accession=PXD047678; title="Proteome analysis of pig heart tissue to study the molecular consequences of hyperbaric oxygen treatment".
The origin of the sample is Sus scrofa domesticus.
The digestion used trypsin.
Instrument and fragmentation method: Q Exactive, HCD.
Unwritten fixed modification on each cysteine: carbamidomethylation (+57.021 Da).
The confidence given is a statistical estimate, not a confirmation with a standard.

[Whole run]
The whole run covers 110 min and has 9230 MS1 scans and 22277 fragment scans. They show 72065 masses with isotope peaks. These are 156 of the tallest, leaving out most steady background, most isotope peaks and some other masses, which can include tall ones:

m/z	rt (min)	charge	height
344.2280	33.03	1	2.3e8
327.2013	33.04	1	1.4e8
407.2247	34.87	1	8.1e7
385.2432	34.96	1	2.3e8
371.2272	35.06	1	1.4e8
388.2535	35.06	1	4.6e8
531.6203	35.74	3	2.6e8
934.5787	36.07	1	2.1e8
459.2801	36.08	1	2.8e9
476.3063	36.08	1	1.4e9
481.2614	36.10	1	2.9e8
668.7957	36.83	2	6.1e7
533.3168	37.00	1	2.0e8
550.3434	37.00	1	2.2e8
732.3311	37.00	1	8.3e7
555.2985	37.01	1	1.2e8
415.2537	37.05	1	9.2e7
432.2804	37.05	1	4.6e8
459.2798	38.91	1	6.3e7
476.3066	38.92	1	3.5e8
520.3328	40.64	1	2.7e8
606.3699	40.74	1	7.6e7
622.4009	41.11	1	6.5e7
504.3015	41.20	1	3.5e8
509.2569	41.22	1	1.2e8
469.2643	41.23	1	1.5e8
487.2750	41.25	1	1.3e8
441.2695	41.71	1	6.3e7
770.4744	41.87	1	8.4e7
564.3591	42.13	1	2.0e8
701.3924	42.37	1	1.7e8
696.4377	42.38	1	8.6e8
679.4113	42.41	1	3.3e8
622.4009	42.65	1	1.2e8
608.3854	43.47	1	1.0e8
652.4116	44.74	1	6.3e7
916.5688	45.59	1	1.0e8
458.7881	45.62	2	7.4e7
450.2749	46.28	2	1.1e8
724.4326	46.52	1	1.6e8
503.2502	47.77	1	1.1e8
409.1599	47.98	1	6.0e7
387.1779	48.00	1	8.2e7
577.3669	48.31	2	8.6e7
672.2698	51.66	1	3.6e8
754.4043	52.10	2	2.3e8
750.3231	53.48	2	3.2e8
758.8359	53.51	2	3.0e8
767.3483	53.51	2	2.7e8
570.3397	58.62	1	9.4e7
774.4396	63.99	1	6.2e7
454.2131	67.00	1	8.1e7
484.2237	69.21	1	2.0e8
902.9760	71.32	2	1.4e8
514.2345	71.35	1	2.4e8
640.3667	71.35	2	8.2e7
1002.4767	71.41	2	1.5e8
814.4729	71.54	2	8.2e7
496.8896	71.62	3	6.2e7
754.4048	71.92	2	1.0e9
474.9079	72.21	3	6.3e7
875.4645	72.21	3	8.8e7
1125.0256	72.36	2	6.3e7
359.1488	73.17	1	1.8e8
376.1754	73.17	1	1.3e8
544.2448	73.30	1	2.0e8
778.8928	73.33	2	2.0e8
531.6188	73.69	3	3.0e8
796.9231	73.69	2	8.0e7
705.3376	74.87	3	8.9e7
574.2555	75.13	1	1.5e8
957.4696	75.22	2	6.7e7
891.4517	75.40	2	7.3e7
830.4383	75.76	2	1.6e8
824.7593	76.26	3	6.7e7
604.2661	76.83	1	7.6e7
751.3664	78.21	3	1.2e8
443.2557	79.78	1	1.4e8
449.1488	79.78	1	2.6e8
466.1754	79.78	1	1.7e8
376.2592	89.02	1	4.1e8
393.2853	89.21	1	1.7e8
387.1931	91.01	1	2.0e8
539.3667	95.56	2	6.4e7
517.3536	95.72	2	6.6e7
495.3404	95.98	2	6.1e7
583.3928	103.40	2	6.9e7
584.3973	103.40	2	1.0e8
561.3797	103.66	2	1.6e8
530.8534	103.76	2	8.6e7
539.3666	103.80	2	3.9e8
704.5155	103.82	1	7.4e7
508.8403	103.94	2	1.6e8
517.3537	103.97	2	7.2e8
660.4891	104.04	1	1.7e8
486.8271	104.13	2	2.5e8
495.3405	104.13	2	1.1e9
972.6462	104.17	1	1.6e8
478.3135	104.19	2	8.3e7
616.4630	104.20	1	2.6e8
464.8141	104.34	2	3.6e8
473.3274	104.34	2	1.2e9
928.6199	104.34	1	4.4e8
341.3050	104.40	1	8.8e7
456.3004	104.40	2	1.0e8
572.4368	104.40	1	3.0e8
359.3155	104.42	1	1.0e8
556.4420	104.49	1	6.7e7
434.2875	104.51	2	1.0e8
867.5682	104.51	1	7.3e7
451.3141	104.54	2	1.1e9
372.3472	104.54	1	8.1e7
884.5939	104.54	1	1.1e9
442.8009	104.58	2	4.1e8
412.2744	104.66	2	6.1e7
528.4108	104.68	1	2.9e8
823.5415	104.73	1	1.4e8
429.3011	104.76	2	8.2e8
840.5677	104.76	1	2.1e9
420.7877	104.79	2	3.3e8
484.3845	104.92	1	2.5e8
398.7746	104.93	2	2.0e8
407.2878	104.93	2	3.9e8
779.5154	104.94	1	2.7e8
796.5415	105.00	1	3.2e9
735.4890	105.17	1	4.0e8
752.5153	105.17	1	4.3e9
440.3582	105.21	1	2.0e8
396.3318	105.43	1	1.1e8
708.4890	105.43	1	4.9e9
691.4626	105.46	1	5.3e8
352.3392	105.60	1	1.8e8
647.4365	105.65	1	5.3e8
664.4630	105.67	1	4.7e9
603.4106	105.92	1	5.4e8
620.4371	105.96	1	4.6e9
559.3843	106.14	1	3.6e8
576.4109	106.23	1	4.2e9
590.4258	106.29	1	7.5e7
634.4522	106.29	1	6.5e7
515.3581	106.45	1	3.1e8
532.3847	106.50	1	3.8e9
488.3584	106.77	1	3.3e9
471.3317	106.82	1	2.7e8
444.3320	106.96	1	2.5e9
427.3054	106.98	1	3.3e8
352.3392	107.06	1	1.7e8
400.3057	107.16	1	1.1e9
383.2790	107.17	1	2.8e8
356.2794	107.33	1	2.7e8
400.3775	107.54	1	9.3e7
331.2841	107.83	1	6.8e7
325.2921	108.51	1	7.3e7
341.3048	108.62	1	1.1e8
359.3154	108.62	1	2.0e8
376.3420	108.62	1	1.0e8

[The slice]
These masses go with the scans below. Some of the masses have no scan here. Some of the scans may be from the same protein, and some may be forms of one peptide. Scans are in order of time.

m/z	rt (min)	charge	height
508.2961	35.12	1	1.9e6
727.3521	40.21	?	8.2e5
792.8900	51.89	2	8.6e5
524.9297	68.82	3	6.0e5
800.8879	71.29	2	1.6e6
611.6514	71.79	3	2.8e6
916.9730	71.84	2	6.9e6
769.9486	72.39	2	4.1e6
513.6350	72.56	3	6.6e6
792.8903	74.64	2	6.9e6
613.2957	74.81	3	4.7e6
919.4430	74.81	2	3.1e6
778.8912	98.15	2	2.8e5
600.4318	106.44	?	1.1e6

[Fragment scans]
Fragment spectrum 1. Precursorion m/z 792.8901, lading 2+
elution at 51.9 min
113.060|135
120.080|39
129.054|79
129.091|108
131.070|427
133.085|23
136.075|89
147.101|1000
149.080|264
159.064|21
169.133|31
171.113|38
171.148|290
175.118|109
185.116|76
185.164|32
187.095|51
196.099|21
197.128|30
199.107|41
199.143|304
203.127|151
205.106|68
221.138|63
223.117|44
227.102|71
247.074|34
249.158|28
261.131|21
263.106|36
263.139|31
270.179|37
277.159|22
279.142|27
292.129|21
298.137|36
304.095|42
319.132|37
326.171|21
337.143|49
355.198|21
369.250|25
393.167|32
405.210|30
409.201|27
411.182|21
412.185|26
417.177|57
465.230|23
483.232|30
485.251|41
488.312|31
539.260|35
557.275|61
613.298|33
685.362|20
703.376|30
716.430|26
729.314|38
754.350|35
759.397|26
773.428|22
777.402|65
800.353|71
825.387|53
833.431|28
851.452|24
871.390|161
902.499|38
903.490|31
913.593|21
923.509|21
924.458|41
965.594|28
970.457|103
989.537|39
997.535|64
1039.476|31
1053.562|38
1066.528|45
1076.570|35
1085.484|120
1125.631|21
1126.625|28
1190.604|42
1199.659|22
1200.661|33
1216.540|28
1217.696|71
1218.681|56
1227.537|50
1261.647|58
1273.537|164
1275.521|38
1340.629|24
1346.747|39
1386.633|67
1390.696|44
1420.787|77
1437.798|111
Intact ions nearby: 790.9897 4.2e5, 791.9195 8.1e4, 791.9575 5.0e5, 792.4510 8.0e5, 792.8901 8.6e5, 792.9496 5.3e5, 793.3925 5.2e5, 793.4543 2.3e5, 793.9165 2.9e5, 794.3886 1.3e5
Identified fragments: 199.143 b2, 171.148 a2, 1273.537 y11, 871.390 y7, 1085.484 y9, 175.118 y1, 970.457 y8, 136.075 imm(Y), 800.353 y6, 1386.633 y12, 417.177 internal-IGMD, 304.095 internal-GMD, 485.251 y3, 120.080 imm(F), 729.314 y5, 270.179 internal-VIG, 369.250 b4
Interpretation: VVIGMDVAAS(+27.99)EFYR
P(correct): 0.90
Could also be: none close
Source protein: Beta-enolase (ENO3, Q1KYT0)

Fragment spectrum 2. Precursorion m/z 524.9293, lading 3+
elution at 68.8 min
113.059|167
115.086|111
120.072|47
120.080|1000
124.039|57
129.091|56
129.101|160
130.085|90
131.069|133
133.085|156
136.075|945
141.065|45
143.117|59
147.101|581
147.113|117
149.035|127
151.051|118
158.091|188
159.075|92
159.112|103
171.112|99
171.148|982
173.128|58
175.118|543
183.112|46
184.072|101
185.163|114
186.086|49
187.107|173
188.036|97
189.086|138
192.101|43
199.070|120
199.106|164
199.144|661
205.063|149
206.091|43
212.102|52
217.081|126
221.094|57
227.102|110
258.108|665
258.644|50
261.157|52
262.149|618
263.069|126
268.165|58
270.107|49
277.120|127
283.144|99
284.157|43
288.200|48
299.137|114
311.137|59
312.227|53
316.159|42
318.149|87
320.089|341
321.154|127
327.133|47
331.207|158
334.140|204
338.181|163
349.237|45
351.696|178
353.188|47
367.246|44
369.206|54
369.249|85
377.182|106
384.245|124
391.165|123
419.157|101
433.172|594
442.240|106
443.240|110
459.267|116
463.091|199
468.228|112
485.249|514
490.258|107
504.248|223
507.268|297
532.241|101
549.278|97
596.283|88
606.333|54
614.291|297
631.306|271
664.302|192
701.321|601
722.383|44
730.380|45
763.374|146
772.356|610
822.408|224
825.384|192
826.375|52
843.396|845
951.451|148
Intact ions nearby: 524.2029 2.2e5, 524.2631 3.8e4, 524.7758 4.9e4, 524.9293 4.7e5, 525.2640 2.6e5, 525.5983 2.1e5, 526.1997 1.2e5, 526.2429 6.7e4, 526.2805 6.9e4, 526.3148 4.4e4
Against scan 1, this peptide measures about 12.00 Da lighter. Recurring here: that scan's b2, b4, y1 and y3.
Identified fragments: 120.080 imm(F), 171.148 a2, 136.075 imm(Y), 843.396 y7, 199.144 b2, 772.356 y6, 701.321 y5, 433.172 internal-IGM(+15.99)D, 175.118 y1, 485.249 y3, 320.089 internal-GM(+15.99)D, 614.291 y4, 631.306 b6, 825.384 y7-H2O, 158.091 y1-NH3, 338.181 y2, 205.063 internal-GM(+15.99), 189.086 internal-SE-CO, 277.120 internal-EF, 321.154 y2-NH3, 263.069 internal-M(+15.99)D, 217.081 internal-SE, 199.070 internal-SE-H2O, 299.137 y4-NH3++, 468.228 y3-NH3, 419.157 internal-GM(+15.99)DV, 283.144 internal-FY-CO, 171.112 internal-IG, 159.075 internal-AS, 596.283 y4-H2O, 318.149 internal-IGM(+15.99), 369.249 b4, 143.117 internal-IG-CO, 311.137 internal-FY, 312.227 b3, 826.375 y7-NH3, 730.380 b7, 141.065 internal-AS-H2O
Interpretation: VVIGM(+15.99)DVAASEFYR
P(correct): 0.99
Could also be: none close
Source protein: Beta-enolase (ENO3, Q1KYT0)

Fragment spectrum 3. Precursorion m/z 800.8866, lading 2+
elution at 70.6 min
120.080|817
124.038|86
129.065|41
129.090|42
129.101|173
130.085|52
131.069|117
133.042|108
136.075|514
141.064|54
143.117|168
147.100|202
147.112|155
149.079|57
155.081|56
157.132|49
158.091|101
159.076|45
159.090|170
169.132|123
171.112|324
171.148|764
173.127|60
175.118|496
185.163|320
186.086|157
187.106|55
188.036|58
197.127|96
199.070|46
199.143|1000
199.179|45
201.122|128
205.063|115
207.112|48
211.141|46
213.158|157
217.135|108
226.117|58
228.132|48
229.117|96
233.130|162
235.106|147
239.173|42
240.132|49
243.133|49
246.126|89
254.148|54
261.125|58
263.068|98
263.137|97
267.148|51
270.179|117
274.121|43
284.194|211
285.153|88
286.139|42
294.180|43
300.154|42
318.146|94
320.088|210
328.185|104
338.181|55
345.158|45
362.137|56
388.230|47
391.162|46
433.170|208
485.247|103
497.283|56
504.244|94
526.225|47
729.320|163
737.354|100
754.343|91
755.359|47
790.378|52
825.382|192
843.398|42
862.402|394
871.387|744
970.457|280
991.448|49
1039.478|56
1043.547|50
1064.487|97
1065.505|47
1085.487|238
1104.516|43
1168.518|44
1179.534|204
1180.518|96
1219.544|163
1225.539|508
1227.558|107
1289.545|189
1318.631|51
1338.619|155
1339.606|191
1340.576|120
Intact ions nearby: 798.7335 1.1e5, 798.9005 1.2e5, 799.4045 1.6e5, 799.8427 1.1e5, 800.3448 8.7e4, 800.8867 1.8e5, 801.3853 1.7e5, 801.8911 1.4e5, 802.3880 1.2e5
Against scan 1, the neutral mass is about 15.99 Da heavier. The peaks in common include scan 1's b2, y1, y3, y5, y7, y8 and y9. Moved by the same mass: that scan's y11 to 1289.545.
Identified fragments: 199.143 b2, 120.080 imm(F), 171.148 a2, 871.387 y7, 136.075 imm(Y), 1225.539 y11-CH4SO, 175.118 y1, 970.457 y8, 1085.487 y9, 320.088 internal-GM(+15.99)D, 433.170 internal-IGM(+15.99)D, 1289.545 y11, 729.320 y5, 1338.619 y12-CH4SO, 270.179 internal-VIG, 485.247 y3, 158.091 y1-NH3, 318.146 internal-IGM(+15.99), 362.137 internal-M(+15.99)DV, 338.181 y2, 1168.518 y10-CH4SO, 286.139 internal-DVA
Interpretation: VVIGM(+15.99)DVAAS(+27.99)EFYR
P(correct): 0.90
Could also be: none close
Source protein: Beta-enolase (ENO3, Q1KYT0)

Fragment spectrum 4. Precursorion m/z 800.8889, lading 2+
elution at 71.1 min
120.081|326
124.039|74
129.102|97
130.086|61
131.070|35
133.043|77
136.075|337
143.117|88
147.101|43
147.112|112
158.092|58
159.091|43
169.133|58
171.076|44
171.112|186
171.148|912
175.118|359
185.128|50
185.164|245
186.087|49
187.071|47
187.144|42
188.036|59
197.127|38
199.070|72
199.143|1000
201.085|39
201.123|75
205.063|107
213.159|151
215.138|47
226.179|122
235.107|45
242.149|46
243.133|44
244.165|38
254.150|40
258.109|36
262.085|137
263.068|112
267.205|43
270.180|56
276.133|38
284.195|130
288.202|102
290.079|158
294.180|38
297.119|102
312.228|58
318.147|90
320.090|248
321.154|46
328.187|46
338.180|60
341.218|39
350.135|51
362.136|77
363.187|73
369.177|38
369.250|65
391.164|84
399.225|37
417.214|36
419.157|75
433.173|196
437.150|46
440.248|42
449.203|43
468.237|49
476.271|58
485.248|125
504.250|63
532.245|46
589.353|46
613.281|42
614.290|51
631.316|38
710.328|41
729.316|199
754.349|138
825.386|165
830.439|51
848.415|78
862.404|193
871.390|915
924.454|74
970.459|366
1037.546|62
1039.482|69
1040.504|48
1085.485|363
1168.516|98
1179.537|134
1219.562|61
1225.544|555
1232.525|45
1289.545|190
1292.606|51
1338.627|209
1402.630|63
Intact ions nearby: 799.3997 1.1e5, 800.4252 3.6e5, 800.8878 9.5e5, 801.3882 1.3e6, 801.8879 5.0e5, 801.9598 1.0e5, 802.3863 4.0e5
The same precursor as scan 3. Shared peaks include scan 3's y1, y2, y3, y5, y7, y8, y9 and y11.
Identified fragments: 199.143 b2, 871.390 y7, 171.148 a2, 1225.544 y11-CH4SO, 970.459 y8, 1085.485 y9, 175.118 y1, 136.075 imm(Y), 120.081 imm(F), 320.090 internal-GM(+15.99)D, 185.164 internal-VI-CO, 1338.627 y12-CH4SO, 729.316 y5, 433.173 internal-IGM(+15.99)D, 1289.545 y11, 171.112 internal-IG, 213.159 internal-VI, 485.248 y3, 263.068 internal-M(+15.99)D, 205.063 internal-GM(+15.99), 1168.516 y10-CH4SO, 318.147 internal-IGM(+15.99), 143.117 internal-IG-CO, 362.136 internal-M(+15.99)DV, 419.157 internal-GM(+15.99)DV, 369.250 b4, 1402.630 y12, 338.180 y2, 312.228 b3, 158.092 y1-NH3, 270.180 internal-VIG, 614.290 y4, 187.071 internal-AS(+27.99), 242.149 internal-VAA, 321.154 y2-NH3, 1232.525 y10, 631.316 b6, 258.109 internal-AAS(+27.99), 417.214 internal-VIGM(+15.99)
Interpretation: VVIGM(+15.99)DVAAS(+27.99)EFYR
P(correct): 0.90
Could also be: none close
Source protein: Beta-enolase (ENO3, Q1KYT0)

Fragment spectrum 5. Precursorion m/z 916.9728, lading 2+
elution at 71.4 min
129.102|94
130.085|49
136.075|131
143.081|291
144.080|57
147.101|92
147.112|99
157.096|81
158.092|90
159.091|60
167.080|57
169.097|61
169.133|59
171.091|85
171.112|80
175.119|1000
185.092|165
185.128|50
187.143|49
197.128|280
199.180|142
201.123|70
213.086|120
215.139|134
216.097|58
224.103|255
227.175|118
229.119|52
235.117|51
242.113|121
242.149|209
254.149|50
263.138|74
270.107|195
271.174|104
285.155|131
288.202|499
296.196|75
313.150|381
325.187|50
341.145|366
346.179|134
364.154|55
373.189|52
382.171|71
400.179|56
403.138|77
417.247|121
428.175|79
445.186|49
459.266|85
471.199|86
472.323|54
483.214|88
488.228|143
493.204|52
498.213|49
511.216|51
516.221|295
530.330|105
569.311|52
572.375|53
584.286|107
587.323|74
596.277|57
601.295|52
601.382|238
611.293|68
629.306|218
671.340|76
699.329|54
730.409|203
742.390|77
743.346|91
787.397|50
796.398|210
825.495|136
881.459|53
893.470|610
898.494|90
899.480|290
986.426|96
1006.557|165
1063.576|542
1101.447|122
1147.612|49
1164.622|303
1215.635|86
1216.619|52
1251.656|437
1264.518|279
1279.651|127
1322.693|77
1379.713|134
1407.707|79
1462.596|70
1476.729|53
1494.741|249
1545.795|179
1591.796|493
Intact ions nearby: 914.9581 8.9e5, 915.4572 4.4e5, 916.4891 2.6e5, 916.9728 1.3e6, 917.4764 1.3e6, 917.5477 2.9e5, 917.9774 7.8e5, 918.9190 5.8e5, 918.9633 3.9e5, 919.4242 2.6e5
Identified fragments: 175.119 y1, 893.470 y7, 1063.576 y9, 288.202 y2, 1591.796 y15, 1251.656 y11, 341.145 internal-PS(+27.99)GA, 1164.622 y10, 143.081 b2, 197.128 internal-VP, 1494.741 y14, 796.398 y15++, 242.149 b3, 730.409 y6, 270.107 internal-PS(+27.99)G, 1006.557 y8, 185.092 internal-PS(+27.99)-CO, 1379.713 y13, 136.075 imm(Y), 417.247 y3, 213.086 internal-PS(+27.99), 530.330 y4, 271.174 y2-NH3, 158.092 y1-NH3, 171.112 internal-AV, 428.175 internal-PS(+27.99)GAS, 1322.693 y12, 169.133 internal-VP-CO, 216.097 internal-GAS, 1476.729 y14-H2O, 881.459 y17++, 185.128 internal-AL, 787.397 y15-H2O++
Interpretation: AAVPS(+27.99)GASTGIYEALELR
P(correct): 0.90
Could also be: none close
Source protein: Beta-enolase (ENO3, Q1KYT0)

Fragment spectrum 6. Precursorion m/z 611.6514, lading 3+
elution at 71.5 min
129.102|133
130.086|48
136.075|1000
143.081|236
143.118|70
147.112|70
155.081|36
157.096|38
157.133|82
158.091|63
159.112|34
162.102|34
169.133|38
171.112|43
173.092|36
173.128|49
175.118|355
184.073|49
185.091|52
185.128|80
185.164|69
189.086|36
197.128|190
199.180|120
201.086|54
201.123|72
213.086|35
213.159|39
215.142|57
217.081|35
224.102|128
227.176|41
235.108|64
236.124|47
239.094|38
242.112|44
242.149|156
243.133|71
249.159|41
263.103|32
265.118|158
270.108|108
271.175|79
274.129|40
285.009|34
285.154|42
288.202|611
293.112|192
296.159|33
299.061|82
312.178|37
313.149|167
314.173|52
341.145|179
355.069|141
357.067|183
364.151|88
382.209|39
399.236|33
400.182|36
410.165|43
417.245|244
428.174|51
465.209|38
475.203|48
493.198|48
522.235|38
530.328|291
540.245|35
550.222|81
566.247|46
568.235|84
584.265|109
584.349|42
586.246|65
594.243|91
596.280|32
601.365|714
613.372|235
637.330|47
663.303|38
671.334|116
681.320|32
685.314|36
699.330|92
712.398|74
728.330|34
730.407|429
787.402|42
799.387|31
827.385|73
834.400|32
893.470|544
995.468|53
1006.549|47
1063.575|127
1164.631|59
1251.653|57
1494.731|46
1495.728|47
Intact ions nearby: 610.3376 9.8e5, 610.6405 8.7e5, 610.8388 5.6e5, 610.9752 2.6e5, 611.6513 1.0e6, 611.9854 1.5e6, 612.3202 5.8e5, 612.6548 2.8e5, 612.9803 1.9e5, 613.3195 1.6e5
Same neutral mass as scan 5, at another charge and at about the same time. Shared peaks include scan 5's y4, y6, y7, y8, y9, y10, y11 and y14.
Identified fragments: 136.075 imm(Y), 601.365 y5, 288.202 y2, 893.470 y7, 730.407 y6, 175.118 y1, 530.328 y4, 417.245 y3, 143.081 b2, 293.112 internal-YE, 197.128 internal-VP, 341.145 internal-PS(+27.99)GA, 265.118 internal-YE-CO, 242.149 b3, 1063.575 y9, 270.108 internal-PS(+27.99)G, 364.151 internal-YEA, 157.133 internal-AL-CO, 185.128 internal-AL, 271.175 y2-NH3, 712.398 y6-H2O, 827.385 b10, 243.133 internal-LE, 143.118 internal-AV-CO, 158.091 y1-NH3, 1164.631 y10, 1251.653 y11, 201.086 internal-EA, 185.091 internal-PS(+27.99)-CO, 428.174 internal-PS(+27.99)GAS, 1495.728 y14 13C, 1006.549 y8, 1494.731 y14, 171.112 internal-AV, 169.133 internal-VP-CO, 173.092 internal-EA-CO, 189.086 internal-ST, 213.086 internal-PS(+27.99), 399.236 y3-H2O, 799.387 a10
Interpretation: AAVPS(+27.99)GASTGIYEALELR
P(correct): 0.75
Could also be: AAVPSGAS(+27.99)TGIYEALELR (0.05); something unlisted (0.20)
The doubt is over which residue is modified.
Source protein: Beta-enolase (ENO3, Q1KYT0)

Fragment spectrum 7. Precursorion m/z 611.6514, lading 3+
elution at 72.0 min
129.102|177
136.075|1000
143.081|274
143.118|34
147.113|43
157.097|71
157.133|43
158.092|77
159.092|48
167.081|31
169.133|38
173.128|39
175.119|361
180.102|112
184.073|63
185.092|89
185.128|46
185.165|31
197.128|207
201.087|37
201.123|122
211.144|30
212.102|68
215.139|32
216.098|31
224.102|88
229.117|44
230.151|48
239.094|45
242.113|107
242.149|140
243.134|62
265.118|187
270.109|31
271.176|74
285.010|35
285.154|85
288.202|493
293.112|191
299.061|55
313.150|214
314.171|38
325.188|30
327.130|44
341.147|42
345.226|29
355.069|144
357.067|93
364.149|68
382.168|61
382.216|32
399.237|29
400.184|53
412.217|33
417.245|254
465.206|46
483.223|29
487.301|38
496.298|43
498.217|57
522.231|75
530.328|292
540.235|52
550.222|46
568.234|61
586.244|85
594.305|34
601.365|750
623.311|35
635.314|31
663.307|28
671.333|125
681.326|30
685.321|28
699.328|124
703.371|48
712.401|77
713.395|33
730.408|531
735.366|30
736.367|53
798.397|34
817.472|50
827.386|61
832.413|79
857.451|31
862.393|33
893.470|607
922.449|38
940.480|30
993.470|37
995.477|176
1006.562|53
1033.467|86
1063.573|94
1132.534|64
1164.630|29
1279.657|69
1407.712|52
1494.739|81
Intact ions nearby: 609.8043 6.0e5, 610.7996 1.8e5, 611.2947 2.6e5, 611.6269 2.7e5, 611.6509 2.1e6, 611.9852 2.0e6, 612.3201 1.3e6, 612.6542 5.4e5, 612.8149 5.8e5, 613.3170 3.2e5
Identified fragments: 136.075 imm(Y), 601.365 y5, 893.470 y7, 730.408 y6, 288.202 y2, 175.119 y1, 530.328 y4, 143.081 b2, 417.245 y3, 313.150 internal-PSGA, 197.128 internal-VP, 293.112 internal-YE, 265.118 internal-YE-CO, 242.149 b3, 242.113 internal-PSG, 1063.573 y9, 185.092 internal-PS, 224.102 internal-PSG-H2O, 1494.739 y14, 712.401 y6-H2O, 158.092 y1-NH3, 271.176 y2-NH3, 157.097 internal-PS-CO, 1279.657 y11, 364.149 internal-YEA, 243.134 internal-LE, 827.386 b10, 1006.562 y8, 1407.712 y13, 185.128 internal-AL, 157.133 internal-AL-CO, 169.133 internal-VP-CO, 314.171 internal-EAL, 201.087 internal-EA, 215.139 internal-LE-CO, 167.081 internal-PS-H2O, 216.098 internal-SGA, 940.480 b11, 399.237 y3-H2O, 1164.630 y10
Interpretation: AAVPSGAS(+27.99)TGIYEALELR
P(correct): 0.45
Could also be: AAVPSGAST(+27.99)GIYEALELR (0.40); something unlisted (0.15)
The doubt is over which residue is modified.
Source protein: Beta-enolase (ENO3, Q1KYT0)

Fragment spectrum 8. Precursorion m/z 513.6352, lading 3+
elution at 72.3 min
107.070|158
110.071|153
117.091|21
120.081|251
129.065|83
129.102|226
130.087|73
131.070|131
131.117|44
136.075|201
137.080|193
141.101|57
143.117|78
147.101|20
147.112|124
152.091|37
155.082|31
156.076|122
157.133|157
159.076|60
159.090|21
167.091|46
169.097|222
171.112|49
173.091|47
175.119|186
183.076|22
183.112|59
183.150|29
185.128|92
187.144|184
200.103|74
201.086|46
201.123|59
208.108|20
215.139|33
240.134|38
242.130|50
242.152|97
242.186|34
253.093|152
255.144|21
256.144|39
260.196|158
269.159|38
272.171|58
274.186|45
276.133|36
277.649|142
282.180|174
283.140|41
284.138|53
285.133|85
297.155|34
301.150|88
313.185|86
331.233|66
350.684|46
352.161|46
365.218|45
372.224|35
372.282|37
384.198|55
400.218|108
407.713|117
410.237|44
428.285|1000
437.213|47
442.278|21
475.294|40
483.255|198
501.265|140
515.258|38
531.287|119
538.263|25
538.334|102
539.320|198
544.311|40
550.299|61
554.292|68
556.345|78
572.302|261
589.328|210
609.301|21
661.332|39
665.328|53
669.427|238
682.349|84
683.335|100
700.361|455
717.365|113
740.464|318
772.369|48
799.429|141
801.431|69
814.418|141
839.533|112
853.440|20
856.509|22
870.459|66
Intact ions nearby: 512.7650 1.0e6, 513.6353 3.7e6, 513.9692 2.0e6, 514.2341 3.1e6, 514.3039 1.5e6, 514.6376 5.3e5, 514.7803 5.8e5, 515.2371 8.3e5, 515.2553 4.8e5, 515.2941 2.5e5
Identified fragments: 428.285 y4, 700.361 b7, 740.464 y7, 572.302 b6, 669.427 y6, 129.102 y1-H2O, 169.097 b2-NH3, 483.255 b5-H2O, 539.320 y5-NH3, 282.180 internal-PAL, 260.196 y2, 157.133 internal-AL-CO, 277.649 b6-H2O++, 799.429 b8, 501.265 b5, 147.112 y1, 839.533 y8, 400.218 b4, 683.335 b7-NH3, 185.128 internal-AL, 301.150 b3, 313.185 internal-ALQ, 682.349 b7-H2O, 143.117 internal-VA-CO, 556.345 y5, 200.103 internal-AQ, 130.087 y1-NH3, 554.292 b6-H2O, 331.233 y3, 870.459 b9, 201.123 internal-VT, 183.112 internal-VT-H2O, 242.130 b5-H2O++, 171.112 internal-VA, 173.091 internal-TA, 350.684 b7++, 410.237 internal-ALQP, 283.140 b3-H2O, 544.311 a6, 372.224 a4, 242.186 y2-H2O, 297.155 internal-QPA, 155.082 internal-TA-H2O, 853.440 b9-NH3
Interpretation: KGDVTAQVALQPALK
P(correct): 0.99
Could also be: none close
Source protein: Superoxide dismutase (A0A480YQL4)

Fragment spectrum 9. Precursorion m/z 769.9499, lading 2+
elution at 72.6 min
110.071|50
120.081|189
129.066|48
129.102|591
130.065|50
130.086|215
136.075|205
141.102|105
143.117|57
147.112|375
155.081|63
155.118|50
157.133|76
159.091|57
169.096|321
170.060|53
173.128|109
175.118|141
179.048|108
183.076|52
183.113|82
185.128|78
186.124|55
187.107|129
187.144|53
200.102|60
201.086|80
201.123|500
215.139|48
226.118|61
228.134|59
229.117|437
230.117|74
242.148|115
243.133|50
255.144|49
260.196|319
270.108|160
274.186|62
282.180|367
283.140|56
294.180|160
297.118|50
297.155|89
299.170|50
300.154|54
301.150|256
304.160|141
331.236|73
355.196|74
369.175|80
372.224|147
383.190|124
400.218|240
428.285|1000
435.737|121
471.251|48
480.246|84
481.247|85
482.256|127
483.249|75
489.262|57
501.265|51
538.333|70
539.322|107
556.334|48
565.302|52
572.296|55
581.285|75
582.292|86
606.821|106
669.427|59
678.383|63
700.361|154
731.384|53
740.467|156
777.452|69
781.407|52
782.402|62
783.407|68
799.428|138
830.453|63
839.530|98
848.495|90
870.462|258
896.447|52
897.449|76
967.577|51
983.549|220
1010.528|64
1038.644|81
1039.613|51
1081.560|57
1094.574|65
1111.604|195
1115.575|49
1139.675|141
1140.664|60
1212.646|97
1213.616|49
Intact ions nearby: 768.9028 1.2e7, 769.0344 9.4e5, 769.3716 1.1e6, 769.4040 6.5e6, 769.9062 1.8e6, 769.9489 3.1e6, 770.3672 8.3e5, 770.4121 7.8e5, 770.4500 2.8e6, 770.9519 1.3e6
Same neutral mass as scan 8, at another charge and at about the same time. Shared peaks include that scan's b9, y1, y2, y3, y4, y6, y7 and y8.
Identified fragments: 428.285 y4, 129.102 y1-H2O, 201.123 internal-VT, 147.112 y1, 282.180 internal-PAL, 169.096 b2-NH3, 260.196 y2, 870.462 b9, 301.150 b3, 400.218 b4, 983.549 b10, 130.086 y1-NH3, 1111.604 b11, 740.467 y7, 700.361 b7, 372.224 a4, 1139.675 y11, 799.428 b8, 383.190 b4-NH3, 435.737 b9++, 242.148 internal-LQ, 173.128 internal-VT-CO, 539.322 y5-NH3, 839.530 y8, 297.155 internal-QPA, 183.113 internal-VT-H2O, 185.128 internal-AL, 157.133 internal-AL-CO, 331.236 y3, 1094.574 b11-NH3, 782.402 b8-NH3, 226.118 internal-QP, 200.102 internal-AQ, 669.427 y6, 228.134 internal-QV, 283.140 b3-H2O, 186.124 b2, 501.265 b5, 299.170 internal-AQV
Interpretation: KGDVTAQVALQPALK
P(correct): 0.99
Could also be: none close
Source protein: Superoxide dismutase (A0A480YQL4)

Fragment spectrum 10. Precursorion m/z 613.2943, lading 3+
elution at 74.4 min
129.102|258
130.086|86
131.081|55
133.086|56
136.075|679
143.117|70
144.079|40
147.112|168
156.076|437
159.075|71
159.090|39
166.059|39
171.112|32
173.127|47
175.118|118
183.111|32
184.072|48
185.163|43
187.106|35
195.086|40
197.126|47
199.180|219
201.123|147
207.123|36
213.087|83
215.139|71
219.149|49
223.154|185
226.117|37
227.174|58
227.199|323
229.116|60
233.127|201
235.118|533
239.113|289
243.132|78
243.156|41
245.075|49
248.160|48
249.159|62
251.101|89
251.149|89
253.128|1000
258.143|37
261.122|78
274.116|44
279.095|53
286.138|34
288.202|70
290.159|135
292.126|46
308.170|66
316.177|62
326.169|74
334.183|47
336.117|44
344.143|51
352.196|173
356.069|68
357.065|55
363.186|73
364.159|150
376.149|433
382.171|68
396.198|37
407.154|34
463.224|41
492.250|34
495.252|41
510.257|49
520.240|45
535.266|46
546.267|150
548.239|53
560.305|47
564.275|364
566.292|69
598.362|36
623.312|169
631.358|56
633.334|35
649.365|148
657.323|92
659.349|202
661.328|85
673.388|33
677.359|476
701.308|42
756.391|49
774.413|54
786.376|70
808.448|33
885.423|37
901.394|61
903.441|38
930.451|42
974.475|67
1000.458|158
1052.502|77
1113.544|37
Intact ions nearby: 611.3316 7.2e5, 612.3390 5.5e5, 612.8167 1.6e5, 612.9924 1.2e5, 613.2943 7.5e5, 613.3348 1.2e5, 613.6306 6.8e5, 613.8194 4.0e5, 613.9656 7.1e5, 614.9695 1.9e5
Identified fragments: 253.128 y2, 136.075 imm(Y), 235.118 y2-H2O, 677.359 b6, 156.076 y1, 376.149 internal-PYD, 564.275 b5, 239.113 b2, 659.349 b6-H2O, 233.127 internal-PY-CO, 352.196 b3, 623.312 y6, 364.159 y3-H2O, 546.267 b5-H2O, 649.365 a6, 201.123 internal-DL-CO, 251.101 internal-YD-CO, 213.087 internal-PD, 243.132 internal-LE, 261.122 internal-PY, 1052.502 b9, 326.169 internal-LPD, 215.139 internal-TL, 786.376 y7, 566.292 y5, 382.171 y3, 901.394 y8, 229.116 internal-DL, 774.413 b7, 279.095 internal-YD, 334.183 b3-H2O, 197.126 internal-TL-H2O, 292.126 internal-YGA, 336.117 internal-DYG, 701.308 internal-PDLPYD, 495.252 y4, 407.154 internal-DYGA
Interpretation: HTLPDLPYDYGALEPH
P(correct): 0.99
Could also be: none close
Source protein: Superoxide dismutase (A0A480YQL4)

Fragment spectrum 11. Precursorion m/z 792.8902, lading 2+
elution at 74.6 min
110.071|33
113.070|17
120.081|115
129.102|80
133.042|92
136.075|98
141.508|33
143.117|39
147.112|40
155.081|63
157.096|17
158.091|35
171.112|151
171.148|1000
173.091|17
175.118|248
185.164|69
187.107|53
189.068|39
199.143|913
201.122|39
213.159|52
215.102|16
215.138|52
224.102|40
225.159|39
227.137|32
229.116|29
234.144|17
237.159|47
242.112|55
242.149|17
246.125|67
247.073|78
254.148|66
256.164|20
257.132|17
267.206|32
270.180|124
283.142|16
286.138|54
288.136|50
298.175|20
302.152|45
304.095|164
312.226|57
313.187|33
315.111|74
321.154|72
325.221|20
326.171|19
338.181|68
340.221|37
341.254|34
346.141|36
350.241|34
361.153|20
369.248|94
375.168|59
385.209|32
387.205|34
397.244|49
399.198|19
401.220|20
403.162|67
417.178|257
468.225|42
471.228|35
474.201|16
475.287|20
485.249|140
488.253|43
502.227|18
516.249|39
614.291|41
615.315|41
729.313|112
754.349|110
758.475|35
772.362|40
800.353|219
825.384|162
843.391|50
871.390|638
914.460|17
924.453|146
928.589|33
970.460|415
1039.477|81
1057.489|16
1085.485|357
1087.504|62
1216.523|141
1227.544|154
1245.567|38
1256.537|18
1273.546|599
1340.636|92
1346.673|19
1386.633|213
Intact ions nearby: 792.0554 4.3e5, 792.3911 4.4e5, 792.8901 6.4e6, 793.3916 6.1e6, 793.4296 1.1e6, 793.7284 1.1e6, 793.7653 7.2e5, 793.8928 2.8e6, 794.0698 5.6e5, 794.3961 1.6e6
The same precursor as scan 1, but 23 min later. Shared peaks include scan 1's y3, y5, y6, y7, y8, y9, y11 and y12.
Identified fragments: 171.148 a2, 199.143 b2, 871.390 y7, 1273.546 y11, 970.460 y8, 1085.485 y9, 417.178 internal-IGMD, 175.118 y1, 800.353 y6, 1386.633 y12, 304.095 internal-GMD, 171.112 internal-IG, 1216.523 y10, 485.249 y3, 270.180 internal-VIG, 120.081 imm(F), 729.313 y5, 136.075 imm(Y), 369.248 b4, 247.073 internal-MD, 321.154 y2-NH3, 185.164 internal-VI-CO, 338.181 y2, 403.162 internal-GMDV, 312.226 b3, 286.138 internal-DVA, 187.107 internal-DV-CO, 213.159 internal-VI, 302.152 internal-IGM, 468.225 y3-NH3, 614.291 y4, 615.315 b6, 189.068 internal-GM, 143.117 internal-IG-CO, 346.141 internal-MDV, 158.091 y1-NH3, 341.254 a4, 401.220 internal-VIGM, 242.149 internal-VAA, 215.102 internal-DV
Interpretation: VVIGMDVAAS(+27.99)EFYR
P(correct): 0.90
Could also be: none close
Source protein: Beta-enolase (ENO3, Q1KYT0)

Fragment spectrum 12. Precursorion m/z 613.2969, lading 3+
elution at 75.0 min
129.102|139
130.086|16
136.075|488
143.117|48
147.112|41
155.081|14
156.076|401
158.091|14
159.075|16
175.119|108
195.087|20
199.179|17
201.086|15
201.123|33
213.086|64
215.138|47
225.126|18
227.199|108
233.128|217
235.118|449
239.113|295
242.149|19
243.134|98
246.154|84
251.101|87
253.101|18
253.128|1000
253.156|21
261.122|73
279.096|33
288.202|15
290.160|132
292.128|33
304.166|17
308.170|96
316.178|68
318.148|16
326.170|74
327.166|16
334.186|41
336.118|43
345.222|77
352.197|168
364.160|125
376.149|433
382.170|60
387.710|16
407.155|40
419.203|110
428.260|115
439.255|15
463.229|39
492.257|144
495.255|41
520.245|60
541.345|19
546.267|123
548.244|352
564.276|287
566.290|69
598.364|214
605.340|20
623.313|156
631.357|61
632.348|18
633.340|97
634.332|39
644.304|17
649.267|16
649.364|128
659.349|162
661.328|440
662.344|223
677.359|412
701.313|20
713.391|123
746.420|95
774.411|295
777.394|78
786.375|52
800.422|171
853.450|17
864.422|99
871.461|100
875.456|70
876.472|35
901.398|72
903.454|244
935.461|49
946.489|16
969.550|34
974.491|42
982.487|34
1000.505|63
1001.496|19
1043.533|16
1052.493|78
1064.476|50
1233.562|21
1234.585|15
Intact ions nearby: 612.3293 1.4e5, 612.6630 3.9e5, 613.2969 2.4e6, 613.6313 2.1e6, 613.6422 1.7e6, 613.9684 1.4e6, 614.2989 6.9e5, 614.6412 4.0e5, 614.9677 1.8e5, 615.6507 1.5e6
The same precursor as scan 10. The peaks in common include scan 10's y1, y2, y3, y4, y5, y6, y7 and y8.
Identified fragments: 253.128 y2, 136.075 imm(Y), 235.118 y2-H2O, 376.149 internal-PYD, 677.359 b6, 156.076 y1, 774.411 b7, 239.113 b2, 564.276 b5, 233.128 internal-PY-CO, 352.197 b3, 659.349 b6-H2O, 623.313 y6, 649.364 a6, 364.160 y3-H2O, 546.267 b5-H2O, 243.134 internal-LE, 746.420 a7, 251.101 internal-YD-CO, 1052.493 b9, 326.170 internal-LPD, 261.122 internal-PY, 901.398 y8, 566.290 y5, 213.086 internal-PD, 382.170 y3, 786.375 y7, 215.138 internal-TL, 336.118 internal-DYG, 334.186 b3-H2O, 495.255 y4, 407.155 internal-DYGA, 292.128 internal-YGA, 279.096 internal-YD, 701.313 internal-PDLPYD, 242.149 internal-GAL, 225.126 b4++, 387.710 b7++, 439.255 internal-LPDL
Interpretation: HTLPDLPYDYGALEPH
P(correct): 0.99
Could also be: none close
Source protein: Superoxide dismutase (A0A480YQL4)

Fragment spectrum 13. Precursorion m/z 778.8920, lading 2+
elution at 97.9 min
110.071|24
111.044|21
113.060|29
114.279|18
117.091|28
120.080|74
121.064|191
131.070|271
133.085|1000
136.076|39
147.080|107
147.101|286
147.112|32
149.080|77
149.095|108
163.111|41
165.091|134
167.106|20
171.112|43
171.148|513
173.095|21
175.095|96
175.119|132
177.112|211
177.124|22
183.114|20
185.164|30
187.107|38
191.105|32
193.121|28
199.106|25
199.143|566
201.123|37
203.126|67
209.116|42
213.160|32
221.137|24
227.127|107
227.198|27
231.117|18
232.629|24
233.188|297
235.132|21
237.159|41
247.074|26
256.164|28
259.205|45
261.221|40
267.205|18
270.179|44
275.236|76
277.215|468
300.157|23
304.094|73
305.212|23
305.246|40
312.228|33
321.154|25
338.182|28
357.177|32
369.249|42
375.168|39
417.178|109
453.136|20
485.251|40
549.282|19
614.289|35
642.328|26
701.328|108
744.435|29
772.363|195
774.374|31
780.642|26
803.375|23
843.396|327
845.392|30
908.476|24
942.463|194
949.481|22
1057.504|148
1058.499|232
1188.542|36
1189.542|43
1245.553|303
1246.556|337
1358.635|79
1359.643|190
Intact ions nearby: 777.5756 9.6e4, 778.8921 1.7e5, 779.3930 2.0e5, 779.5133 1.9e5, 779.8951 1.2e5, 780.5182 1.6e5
Relative to scan 2, this peptide measures about 16.00 Da lighter. The peaks in common include scan 2's b4, y1, y2, y3, y4, y5, y6 and y7.
Identified fragments: 199.143 b2, 171.148 a2, 1246.556 y11 13C, 843.396 y7, 1245.553 y11, 772.363 y6, 942.463 y8, 1057.504 y9, 175.119 y1, 417.178 internal-IGMD, 701.328 y5, 1358.635 y12, 120.080 imm(F), 304.094 internal-GMD, 270.179 internal-VIG, 1189.542 y10 13C, 369.249 b4, 485.251 y3, 136.076 imm(Y), 1188.542 y10, 614.289 y4, 312.228 b3, 357.177 internal-DVAA, 338.182 y2, 321.154 y2-NH3
Interpretation: VVIGMDVAASEFYR
P(correct): 0.99
Could also be: none close
Source protein: Beta-enolase (ENO3, Q1KYT0)

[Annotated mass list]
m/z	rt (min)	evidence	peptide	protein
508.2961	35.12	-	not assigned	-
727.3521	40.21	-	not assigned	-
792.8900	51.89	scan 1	VVIGMDVAAS(+27.99)EFYR	ENO3
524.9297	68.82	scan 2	VVIGM(+15.99)DVAASEFYR	ENO3
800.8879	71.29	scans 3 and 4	VVIGM(+15.99)DVAAS(+27.99)EFYR	ENO3
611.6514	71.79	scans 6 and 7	AAVPS(+27.99)GASTGIYEALELR (site uncertain)	ENO3
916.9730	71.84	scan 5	AAVPS(+27.99)GASTGIYEALELR	ENO3
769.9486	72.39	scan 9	KGDVTAQVALQPALK	Superoxide dismutase (A0A480YQL4)
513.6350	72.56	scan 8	KGDVTAQVALQPALK	Superoxide dismutase (A0A480YQL4)
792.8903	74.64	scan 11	VVIGMDVAAS(+27.99)EFYR	ENO3
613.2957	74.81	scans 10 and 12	HTLPDLPYDYGALEPH	Superoxide dismutase (A0A480YQL4)
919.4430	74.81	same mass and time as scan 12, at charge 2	HTLPDLPYDYGALEPH	Superoxide dismutase (A0A480YQL4)
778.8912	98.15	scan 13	VVIGMDVAASEFYR	ENO3
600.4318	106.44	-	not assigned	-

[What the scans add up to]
- Scans 1, 2, 3, 4, 5, 6, 7, 11 and 13: 2 peptides of Beta-enolase (ENO3, Q1KYT0). These scans cover residues 33-50 and 240-253 of its 434 residues.
- Scans 8, 9, 10 and 12: 2 peptides of Superoxide dismutase (A0A480YQL4). These scans cover residues 45-60 and 94-108 of its 241 residues.